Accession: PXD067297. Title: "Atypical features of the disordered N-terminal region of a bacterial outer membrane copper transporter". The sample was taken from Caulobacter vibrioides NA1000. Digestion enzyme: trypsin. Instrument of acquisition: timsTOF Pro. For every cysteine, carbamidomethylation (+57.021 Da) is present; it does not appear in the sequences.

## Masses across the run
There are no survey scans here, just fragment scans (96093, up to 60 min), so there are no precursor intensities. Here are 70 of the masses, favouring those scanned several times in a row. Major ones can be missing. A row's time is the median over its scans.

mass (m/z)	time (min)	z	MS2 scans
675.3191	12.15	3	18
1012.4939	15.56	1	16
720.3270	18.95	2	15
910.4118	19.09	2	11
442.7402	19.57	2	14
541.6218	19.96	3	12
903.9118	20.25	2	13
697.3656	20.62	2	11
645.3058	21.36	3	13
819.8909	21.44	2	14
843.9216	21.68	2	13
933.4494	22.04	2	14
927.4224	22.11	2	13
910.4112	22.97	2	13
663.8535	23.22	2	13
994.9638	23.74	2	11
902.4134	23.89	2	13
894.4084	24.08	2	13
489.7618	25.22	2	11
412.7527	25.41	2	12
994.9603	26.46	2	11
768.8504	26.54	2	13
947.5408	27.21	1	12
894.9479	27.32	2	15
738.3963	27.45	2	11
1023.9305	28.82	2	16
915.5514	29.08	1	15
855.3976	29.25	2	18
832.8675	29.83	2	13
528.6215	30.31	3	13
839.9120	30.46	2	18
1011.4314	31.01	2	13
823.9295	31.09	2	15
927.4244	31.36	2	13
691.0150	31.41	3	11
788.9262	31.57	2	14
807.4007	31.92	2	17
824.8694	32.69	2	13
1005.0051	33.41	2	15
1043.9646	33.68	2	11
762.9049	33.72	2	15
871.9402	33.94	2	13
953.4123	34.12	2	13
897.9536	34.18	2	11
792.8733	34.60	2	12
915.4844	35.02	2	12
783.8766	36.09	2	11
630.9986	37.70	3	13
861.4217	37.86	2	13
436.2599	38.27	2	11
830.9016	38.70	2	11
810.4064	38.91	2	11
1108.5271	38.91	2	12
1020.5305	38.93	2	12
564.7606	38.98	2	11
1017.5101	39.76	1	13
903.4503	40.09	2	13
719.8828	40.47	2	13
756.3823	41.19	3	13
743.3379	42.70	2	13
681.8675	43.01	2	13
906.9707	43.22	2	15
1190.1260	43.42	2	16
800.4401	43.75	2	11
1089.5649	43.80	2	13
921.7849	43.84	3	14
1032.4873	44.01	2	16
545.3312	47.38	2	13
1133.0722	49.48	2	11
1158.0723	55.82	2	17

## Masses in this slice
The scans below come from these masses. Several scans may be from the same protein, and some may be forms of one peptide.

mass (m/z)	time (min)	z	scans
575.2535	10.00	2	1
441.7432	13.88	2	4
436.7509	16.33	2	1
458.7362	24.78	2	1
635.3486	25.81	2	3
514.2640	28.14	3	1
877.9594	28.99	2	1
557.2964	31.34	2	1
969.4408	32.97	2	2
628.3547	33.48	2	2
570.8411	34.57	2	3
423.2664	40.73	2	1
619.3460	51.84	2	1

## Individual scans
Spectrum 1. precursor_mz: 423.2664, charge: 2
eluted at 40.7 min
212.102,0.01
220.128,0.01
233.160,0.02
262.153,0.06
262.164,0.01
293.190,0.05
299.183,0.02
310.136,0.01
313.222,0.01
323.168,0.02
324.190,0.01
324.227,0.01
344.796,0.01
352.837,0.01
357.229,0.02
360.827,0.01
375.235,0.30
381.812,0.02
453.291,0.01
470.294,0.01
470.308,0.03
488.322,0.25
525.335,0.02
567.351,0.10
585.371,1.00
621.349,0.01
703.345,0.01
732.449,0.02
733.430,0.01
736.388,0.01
Top candidate: LFPILSR
Est. probability: 0.99
Source protein: NTF2 superfamily protein (CCNA_03898, A0A0H3ICS7)
What each peak is: 262.15 (y2), 293.19 (y5 2+), 324.23 (int(PIL)), 357.23 (y3-H2O), 375.24 (y3), 453.29 (b4-H2O), 470.31 (y4-H2O), 488.32 (y4), 567.35 (y5-H2O), 585.37 (y5), 732.45 (y6)

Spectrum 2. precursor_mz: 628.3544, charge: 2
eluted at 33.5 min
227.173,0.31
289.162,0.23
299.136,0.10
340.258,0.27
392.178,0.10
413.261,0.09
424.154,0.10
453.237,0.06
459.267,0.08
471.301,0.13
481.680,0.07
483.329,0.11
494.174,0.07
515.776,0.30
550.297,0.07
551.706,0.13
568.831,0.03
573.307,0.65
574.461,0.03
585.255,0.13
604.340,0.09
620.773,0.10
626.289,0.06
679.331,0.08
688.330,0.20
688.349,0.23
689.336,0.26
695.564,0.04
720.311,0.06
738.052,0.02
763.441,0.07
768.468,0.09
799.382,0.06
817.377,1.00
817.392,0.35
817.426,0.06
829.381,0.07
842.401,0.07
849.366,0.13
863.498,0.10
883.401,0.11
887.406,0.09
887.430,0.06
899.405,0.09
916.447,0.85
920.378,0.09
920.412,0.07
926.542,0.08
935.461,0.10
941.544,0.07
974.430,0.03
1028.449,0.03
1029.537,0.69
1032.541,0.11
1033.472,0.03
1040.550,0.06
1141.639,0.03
Top candidate: LLLVEDNAVNR
Est. probability: 0.99
Source protein: histidine kinase (CCNA_02587, A0A0H3CAX2)
What each peak is: 227.17 (b2), 289.16 (y2), 340.26 (b3), 459.27 (y4), 573.31 (y5), 688.33 (y6), 817.38 (y7), 916.45 (y8), 1029.54 (y9)

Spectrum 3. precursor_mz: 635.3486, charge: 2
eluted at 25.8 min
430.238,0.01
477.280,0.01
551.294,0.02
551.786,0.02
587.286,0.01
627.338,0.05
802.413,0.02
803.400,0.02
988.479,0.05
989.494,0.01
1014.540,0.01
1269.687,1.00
Top candidate: RASPEEVAAALR
Est. probability: 0.60
Source protein: SDR pteridine reductase (CCNA_00422, A0A0H3C5D6), if the peptide is right
What each peak is: 1269.69 (precursor)

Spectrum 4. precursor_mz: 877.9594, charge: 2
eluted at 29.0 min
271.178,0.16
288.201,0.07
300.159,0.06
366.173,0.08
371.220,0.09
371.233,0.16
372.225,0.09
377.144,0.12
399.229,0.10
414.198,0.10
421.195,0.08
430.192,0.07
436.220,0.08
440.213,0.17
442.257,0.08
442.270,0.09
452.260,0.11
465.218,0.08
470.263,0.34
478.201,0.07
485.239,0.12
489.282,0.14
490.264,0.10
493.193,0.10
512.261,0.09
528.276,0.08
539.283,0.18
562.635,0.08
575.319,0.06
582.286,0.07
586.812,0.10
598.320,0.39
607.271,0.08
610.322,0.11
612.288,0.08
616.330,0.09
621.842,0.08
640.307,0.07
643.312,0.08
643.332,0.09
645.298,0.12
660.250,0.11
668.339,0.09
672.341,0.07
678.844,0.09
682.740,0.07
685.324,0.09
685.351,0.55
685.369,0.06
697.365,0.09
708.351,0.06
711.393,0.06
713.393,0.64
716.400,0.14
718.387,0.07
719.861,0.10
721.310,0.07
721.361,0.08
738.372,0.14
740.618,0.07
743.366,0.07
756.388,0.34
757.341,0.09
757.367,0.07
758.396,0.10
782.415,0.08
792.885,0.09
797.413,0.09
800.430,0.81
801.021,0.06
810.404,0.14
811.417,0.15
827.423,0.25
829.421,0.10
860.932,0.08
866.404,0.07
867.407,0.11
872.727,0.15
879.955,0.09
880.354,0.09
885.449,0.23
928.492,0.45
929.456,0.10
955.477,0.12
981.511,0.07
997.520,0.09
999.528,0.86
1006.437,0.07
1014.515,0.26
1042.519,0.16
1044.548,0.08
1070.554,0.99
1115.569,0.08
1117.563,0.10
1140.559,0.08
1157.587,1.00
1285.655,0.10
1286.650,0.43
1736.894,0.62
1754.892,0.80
Top candidate: ALDVAQSAAQSPQEAIR
Est. probability: 0.99
Source protein: DNA primase (dnaG, A0A0H3CCD7)
What each peak is: 271.18 (y2-NH3), 288.20 (y2), 300.16 (b3), 399.23 (b4), 414.20 (int(DVAQ)), 470.26 (b5), 539.28 (int(PQEAI)), 598.32 (b6), 616.33 (y5), 643.33 (y12 2+), 678.84 (y13 2+), 685.35 (b7), 713.39 (y6), 719.86 (y14-NH3 2+), 738.37 (b8-H2O), 756.39 (b8), 782.42 (y7-H2O), 800.43 (y7), 810.40 (b9-NH3), 827.42 (b9), 928.49 (y8), 955.48 (b10), 981.51 (y9-H2O), 999.53 (y9), 1014.52 (a11), 1042.52 (b11), 1070.55 (y10), 1140.56 (y11-NH3), 1157.59 (y11), 1285.66 (y12)

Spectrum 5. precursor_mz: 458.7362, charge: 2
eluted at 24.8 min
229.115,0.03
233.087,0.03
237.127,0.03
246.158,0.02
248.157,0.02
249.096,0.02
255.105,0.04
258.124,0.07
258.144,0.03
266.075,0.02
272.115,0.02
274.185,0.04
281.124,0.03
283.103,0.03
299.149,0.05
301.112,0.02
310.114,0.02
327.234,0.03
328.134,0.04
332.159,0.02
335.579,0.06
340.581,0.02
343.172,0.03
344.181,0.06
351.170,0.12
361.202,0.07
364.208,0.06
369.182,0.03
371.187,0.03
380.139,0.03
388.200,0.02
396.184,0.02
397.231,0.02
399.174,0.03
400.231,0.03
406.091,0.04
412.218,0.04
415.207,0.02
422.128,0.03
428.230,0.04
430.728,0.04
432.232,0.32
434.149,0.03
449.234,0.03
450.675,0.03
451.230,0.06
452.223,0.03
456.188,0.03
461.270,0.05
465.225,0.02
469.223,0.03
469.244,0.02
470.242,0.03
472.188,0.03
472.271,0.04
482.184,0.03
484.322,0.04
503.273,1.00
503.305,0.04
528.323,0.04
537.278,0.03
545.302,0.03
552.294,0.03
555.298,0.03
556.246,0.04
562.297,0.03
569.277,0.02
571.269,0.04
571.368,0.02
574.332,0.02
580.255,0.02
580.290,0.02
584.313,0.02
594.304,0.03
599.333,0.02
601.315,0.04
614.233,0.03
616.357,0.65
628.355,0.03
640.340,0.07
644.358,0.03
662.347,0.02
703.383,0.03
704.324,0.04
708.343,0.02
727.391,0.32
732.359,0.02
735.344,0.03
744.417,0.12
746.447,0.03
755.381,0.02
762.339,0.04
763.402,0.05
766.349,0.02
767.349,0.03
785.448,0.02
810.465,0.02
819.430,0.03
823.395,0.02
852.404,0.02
Top candidate: GDQIAAWR
Est. probability: 0.99
Source protein: NTF2 superfamily protein (CCNA_03898, A0A0H3ICS7)
What each peak is: 258.12 (int(AW)), 283.10 (b3-H2O), 301.11 (b3), 361.20 (y2), 396.18 (b4-H2O), 415.21 (y3-NH3), 432.23 (y3), 503.27 (y4), 599.33 (y5-NH3), 616.36 (y5), 727.39 (y6-NH3), 744.42 (y6)

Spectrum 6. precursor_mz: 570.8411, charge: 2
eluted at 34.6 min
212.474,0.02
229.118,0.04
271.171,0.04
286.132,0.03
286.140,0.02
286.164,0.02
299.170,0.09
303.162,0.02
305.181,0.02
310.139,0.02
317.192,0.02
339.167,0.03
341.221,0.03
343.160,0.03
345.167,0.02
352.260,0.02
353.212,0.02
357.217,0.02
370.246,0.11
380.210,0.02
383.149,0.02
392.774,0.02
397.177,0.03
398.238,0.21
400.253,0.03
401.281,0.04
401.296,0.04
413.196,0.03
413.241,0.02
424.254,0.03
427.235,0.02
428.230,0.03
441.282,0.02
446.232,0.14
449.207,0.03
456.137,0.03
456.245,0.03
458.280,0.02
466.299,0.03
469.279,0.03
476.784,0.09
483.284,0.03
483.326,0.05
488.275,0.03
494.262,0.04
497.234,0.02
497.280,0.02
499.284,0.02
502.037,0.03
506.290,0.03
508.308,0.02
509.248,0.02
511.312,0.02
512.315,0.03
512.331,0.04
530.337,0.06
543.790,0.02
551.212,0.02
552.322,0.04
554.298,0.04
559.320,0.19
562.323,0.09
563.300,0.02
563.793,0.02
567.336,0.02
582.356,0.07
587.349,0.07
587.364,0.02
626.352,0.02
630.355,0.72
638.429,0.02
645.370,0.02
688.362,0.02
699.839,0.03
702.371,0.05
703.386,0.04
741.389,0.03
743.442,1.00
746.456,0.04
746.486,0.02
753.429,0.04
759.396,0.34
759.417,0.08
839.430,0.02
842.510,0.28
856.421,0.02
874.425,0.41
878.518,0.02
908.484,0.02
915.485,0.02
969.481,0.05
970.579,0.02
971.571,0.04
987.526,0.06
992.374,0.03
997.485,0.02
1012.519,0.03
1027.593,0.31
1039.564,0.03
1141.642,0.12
Top candidate: IGQVLALEAAR
Est. probability: 0.99
Source protein: SDR pteridine reductase (CCNA_00422, A0A0H3C5D6)
What each peak is: 299.17 (b3), 317.19 (y3), 370.25 (a4), 398.24 (b4), 413.24 (y8-NH3 2+), 428.23 (y4-H2O), 446.23 (y4), 476.78 (y9-H2O 2+), 559.32 (y5), 562.32 (precursor-NH3 2+), 582.36 (b6), 630.36 (y6), 743.44 (y7), 842.51 (y8), 970.58 (y9), 1027.59 (y10)

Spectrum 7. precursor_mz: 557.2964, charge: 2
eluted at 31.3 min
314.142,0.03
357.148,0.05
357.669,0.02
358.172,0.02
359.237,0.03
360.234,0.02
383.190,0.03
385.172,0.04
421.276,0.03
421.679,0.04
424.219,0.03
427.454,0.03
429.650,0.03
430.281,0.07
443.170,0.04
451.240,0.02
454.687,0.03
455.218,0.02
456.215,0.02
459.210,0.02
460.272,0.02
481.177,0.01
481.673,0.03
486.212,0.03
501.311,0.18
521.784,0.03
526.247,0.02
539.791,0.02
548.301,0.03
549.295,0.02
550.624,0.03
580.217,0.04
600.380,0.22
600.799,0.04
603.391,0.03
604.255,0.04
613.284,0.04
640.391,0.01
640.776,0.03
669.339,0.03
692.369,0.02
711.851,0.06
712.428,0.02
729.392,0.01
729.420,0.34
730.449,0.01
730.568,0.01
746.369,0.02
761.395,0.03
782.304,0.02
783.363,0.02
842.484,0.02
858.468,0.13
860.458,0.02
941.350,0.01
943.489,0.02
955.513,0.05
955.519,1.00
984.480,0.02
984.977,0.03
Top candidate: ASPEEVAAALR
Est. probability: 0.99
Source protein: SDR pteridine reductase (CCNA_00422, A0A0H3C5D6)
What each peak is: 359.24 (y3), 385.17 (b4), 430.28 (y4), 501.31 (y5), 521.78 (y10 2+), 526.25 (int(PEEVA)), 548.30 (precursor-H2O 2+), 600.38 (y6), 613.28 (b6), 729.42 (y7), 858.47 (y8), 955.52 (y9)

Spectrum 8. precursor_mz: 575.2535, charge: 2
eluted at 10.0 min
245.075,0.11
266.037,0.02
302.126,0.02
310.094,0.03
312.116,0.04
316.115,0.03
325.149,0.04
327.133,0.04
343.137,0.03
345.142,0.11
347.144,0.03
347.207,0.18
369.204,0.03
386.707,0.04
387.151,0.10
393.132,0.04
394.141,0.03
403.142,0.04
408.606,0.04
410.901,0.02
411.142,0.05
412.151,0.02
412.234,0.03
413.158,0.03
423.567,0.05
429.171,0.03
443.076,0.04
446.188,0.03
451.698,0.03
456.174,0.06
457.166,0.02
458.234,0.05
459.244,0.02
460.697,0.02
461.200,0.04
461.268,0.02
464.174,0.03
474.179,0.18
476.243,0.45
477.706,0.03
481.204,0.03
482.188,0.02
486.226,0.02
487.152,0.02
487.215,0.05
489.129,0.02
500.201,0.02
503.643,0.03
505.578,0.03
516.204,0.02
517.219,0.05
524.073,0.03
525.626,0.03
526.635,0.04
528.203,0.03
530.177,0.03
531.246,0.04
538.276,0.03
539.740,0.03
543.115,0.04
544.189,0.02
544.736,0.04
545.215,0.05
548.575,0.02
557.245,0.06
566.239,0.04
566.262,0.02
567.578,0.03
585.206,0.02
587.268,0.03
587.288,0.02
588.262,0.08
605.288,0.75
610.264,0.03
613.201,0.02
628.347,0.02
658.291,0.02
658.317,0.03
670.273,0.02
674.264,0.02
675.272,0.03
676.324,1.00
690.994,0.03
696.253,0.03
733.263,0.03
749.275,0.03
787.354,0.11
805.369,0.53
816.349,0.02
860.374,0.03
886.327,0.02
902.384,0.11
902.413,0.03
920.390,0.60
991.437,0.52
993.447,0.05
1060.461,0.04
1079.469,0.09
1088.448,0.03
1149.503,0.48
Top candidate: ASADEAEETAR
Est. probability: 0.99
Source protein: SDR pteridine reductase (CCNA_00422, A0A0H3C5D6)
What each peak is: 245.08 (int(DE)), 316.12 (int(ADE)), 327.13 (b4-H2O), 345.14 (b4), 347.21 (y3), 387.15 (int(ADEA)), 446.19 (a5), 451.70 (y8-H2O 2+), 456.17 (b5-H2O), 458.23 (y4-H2O), 460.70 (y8 2+), 474.18 (b5), 476.24 (y4), 487.22 (y9-H2O 2+), 539.74 (y10 2+), 545.22 (b6), 566.24 (precursor-H2O 2+), 587.29 (y5-H2O), 588.26 (y5-NH3), 605.29 (y5), 658.32 (y6-H2O), 674.26 (b7), 676.32 (y6), 787.35 (y7-H2O), 805.37 (y7), 886.33 (b9-H2O), 902.38 (y8-H2O), 920.39 (y8), 991.44 (y9), 1060.46 (y10-H2O), 1149.50 (precursor)

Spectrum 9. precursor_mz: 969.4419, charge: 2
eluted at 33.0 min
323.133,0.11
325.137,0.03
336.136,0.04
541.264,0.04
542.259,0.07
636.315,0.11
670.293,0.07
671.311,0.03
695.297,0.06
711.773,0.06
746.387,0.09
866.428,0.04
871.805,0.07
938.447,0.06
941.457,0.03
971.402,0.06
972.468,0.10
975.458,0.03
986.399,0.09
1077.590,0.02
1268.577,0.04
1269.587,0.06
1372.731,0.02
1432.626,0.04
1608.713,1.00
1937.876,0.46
Top candidate: SLEPGGEPVSADYESLCK
Est. probability: 0.90
Source protein: histidine kinase (CCNA_02587, A0A0H3CAX2)
What each peak is: 541.26 (b6), 636.32 (y5), 670.29 (b7), 866.43 (b9), 1268.58 (y11), 1269.59 (y11 M+1), 1608.71 (y15), 1937.88 (precursor)

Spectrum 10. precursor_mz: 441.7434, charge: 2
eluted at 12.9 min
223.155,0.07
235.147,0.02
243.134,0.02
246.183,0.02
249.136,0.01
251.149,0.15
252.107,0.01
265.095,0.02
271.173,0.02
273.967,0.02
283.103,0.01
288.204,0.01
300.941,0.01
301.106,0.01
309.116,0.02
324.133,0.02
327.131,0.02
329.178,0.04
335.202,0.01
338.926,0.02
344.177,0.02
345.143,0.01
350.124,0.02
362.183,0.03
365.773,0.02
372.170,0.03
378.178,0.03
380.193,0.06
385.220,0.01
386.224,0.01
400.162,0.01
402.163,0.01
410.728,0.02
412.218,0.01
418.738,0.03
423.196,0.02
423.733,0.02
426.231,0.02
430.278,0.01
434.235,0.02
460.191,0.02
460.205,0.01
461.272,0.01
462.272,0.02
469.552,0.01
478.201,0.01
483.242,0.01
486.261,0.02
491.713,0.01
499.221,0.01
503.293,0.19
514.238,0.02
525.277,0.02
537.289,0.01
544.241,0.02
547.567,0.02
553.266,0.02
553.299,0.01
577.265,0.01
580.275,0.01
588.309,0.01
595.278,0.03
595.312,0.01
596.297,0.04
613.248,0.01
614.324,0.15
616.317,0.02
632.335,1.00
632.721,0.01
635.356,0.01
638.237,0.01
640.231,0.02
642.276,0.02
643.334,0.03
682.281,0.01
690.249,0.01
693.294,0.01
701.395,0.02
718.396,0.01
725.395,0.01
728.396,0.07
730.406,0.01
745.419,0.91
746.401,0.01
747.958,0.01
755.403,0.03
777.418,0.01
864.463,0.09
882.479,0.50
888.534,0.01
Top candidate: HLETNLR
Est. probability: 0.98
Source protein: SDR pteridine reductase (CCNA_00422, A0A0H3C5D6)
What each peak is: 223.16 (a2), 243.13 (int(LE)), 251.15 (b2), 271.17 (y2-NH3), 288.20 (y2), 362.18 (b3-H2O), 380.19 (b3), 385.22 (y3-NH3), 486.26 (y4-NH3), 503.29 (y4), 595.28 (b5), 614.32 (y5-H2O), 632.34 (y5), 728.40 (y6-NH3), 745.42 (y6), 882.48 (precursor)

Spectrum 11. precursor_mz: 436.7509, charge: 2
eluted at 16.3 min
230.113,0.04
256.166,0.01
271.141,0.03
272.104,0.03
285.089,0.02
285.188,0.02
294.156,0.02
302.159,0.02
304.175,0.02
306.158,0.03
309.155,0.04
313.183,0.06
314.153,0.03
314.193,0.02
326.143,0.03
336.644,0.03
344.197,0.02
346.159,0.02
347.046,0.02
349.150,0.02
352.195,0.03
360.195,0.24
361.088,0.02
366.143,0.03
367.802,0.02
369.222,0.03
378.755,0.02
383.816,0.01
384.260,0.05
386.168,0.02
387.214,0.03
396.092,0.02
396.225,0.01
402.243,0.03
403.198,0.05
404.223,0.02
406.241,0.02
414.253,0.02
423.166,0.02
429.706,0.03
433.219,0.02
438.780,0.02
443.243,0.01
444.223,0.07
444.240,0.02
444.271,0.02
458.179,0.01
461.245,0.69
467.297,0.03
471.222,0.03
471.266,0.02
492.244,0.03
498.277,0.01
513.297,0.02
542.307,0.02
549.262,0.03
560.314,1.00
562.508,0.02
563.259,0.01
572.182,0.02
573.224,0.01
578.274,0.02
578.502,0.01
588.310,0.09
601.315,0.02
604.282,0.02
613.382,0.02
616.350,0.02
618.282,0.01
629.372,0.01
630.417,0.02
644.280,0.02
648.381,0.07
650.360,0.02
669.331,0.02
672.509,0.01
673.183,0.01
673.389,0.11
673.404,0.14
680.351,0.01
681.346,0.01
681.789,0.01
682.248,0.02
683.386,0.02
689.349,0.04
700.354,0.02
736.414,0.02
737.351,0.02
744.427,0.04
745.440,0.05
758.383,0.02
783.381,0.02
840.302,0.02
Top candidate: GAALVTGAGR
Est. probability: 0.99
Source protein: SDR pteridine reductase (CCNA_00422, A0A0H3C5D6)
What each peak is: 230.11 (int(TGA)), 285.19 (a4), 313.18 (b4), 360.20 (y4), 461.25 (y5), 513.30 (b6), 560.31 (y6), 673.39 (y7), 744.43 (y8)

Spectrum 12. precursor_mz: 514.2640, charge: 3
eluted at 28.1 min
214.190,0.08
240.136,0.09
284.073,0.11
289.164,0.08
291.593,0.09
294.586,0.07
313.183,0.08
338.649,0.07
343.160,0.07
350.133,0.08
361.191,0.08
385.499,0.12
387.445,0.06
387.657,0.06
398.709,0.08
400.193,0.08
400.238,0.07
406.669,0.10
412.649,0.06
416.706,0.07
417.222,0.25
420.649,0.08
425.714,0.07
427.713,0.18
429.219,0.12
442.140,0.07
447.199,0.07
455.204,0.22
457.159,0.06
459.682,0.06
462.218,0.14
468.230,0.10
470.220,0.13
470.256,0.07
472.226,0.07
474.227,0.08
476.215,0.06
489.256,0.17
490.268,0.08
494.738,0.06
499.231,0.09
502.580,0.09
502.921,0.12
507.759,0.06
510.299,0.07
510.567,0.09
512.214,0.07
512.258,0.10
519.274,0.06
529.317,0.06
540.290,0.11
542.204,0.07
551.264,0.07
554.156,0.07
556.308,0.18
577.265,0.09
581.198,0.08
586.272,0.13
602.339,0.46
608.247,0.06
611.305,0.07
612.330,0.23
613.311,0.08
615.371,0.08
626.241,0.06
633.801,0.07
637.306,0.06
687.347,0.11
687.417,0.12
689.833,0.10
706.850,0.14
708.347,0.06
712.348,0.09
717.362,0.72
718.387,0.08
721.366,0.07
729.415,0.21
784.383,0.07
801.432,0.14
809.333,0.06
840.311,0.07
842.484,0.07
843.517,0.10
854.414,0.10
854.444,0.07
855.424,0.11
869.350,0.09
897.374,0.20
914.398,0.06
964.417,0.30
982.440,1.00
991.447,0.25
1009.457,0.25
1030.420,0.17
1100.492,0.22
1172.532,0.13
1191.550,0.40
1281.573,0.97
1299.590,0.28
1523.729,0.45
Top candidate: KLQADMHDIQWR
Est. probability: 0.99
Source protein: NTF2 superfamily protein (CCNA_03898, A0A0H3ICS7)
What each peak is: 214.19 (a2), 427.71 (y6 2+), 470.22 (b8 2+), 472.23 (y3-NH3), 489.26 (y3), 556.31 (b5), 577.27 (y9-H2O 2+), 586.27 (y9 2+), 602.34 (y4), 687.35 (b6), 717.36 (y5), 1100.49 (y8), 1281.57 (y10-H2O), 1299.59 (y10)

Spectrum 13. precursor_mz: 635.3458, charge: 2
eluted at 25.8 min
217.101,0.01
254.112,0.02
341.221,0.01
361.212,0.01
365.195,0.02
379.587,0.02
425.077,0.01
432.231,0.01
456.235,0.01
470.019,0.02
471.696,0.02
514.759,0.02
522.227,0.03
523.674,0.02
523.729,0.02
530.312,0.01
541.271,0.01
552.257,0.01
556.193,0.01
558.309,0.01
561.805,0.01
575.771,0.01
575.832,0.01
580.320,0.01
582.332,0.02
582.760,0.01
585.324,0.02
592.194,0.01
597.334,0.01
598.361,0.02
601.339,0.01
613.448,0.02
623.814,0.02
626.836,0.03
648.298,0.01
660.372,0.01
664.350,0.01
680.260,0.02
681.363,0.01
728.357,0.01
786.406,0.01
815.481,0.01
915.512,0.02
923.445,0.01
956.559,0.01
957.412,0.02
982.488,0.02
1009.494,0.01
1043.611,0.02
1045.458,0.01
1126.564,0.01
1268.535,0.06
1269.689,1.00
Top candidate: RASPEEVAAALR
Est. probability: 0.90
Source protein: SDR pteridine reductase (CCNA_00422, A0A0H3C5D6)
What each peak is: 456.24 (b9 2+), 541.27 (b5), 626.84 (precursor-NH3 2+), 982.49 (b10), 1269.69 (precursor)

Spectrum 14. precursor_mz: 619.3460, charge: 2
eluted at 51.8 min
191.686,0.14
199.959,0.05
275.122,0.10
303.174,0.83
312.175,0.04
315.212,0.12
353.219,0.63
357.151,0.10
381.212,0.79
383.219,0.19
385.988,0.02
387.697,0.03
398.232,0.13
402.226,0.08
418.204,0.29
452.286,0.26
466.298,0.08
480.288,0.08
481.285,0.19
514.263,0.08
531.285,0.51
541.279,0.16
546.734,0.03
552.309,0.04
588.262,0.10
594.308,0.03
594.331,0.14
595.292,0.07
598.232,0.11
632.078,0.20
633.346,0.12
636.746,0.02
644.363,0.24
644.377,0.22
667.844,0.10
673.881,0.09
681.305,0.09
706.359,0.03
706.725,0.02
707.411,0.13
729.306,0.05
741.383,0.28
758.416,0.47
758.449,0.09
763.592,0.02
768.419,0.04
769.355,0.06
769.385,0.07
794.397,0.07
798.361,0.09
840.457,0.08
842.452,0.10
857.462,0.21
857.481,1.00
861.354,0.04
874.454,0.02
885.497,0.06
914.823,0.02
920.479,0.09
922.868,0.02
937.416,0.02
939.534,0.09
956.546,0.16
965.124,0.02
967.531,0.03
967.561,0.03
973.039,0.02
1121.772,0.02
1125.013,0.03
Top candidate: [Gln->pyro-Glu]-QGLVVNLIDQR
Est. probability: 0.99
Source protein: SDR pteridine reductase (CCNA_00422, A0A0H3C5D6)
What each peak is: 303.17 (y2), 353.22 (a4), 381.21 (b4), 418.20 (y3), 452.29 (a5), 480.29 (b5), 514.26 (y4-NH3), 531.29 (y4), 594.33 (b6), 644.38 (y5), 707.41 (b7), 741.38 (y6-NH3), 758.42 (y6), 840.46 (y7-NH3), 857.48 (y7), 939.53 (y8-NH3), 956.55 (y8)

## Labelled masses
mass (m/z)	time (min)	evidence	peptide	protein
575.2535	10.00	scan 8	ASADEAEETAR	SDR pteridine reductase (A0A0H3C5D6)
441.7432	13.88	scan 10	HLETNLR	SDR pteridine reductase (A0A0H3C5D6)
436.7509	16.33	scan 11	GAALVTGAGR	SDR pteridine reductase (A0A0H3C5D6)
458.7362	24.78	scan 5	GDQIAAWR	NTF2 superfamily protein (A0A0H3ICS7)
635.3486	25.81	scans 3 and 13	RASPEEVAAALR	SDR pteridine reductase (A0A0H3C5D6)
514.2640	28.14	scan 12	KLQADMHDIQWR	NTF2 superfamily protein (A0A0H3ICS7)
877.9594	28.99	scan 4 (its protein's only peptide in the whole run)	ALDVAQSAAQSPQEAIR	dnaG (rests on one peptide)
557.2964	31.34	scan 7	ASPEEVAAALR	SDR pteridine reductase (A0A0H3C5D6)
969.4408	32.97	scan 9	SLEPGGEPVSADYESLCK	histidine kinase (A0A0H3CAX2)
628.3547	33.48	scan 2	LLLVEDNAVNR	histidine kinase (A0A0H3CAX2)
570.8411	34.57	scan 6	IGQVLALEAAR	SDR pteridine reductase (A0A0H3C5D6)
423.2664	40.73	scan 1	LFPILSR	NTF2 superfamily protein (A0A0H3ICS7)
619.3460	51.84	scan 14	[Gln->pyro-Glu]-QGLVVNLIDQR	SDR pteridine reductase (A0A0H3C5D6)

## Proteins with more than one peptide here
- Scans 1, 5 and 12: 3 peptides of NTF2 superfamily protein (CCNA_03898, A0A0H3ICS7). These scans cover residues 4-10, 55-66 and 105-112 of its 145 residues.
- Scans 2 and 9: 2 peptides of histidine kinase (CCNA_02587, A0A0H3CAX2). These scans cover residues 165-182 and 482-492 of its 605 residues.
- Scans 6, 7, 8, 10, 11, 13 and 14: 7 peptides of SDR pteridine reductase (CCNA_00422, A0A0H3C5D6). These scans cover residues 5-14, 16-26, 37-47, 108-114, 132-142 and 208-219 of its 250 residues. Scan 3 may belong here too.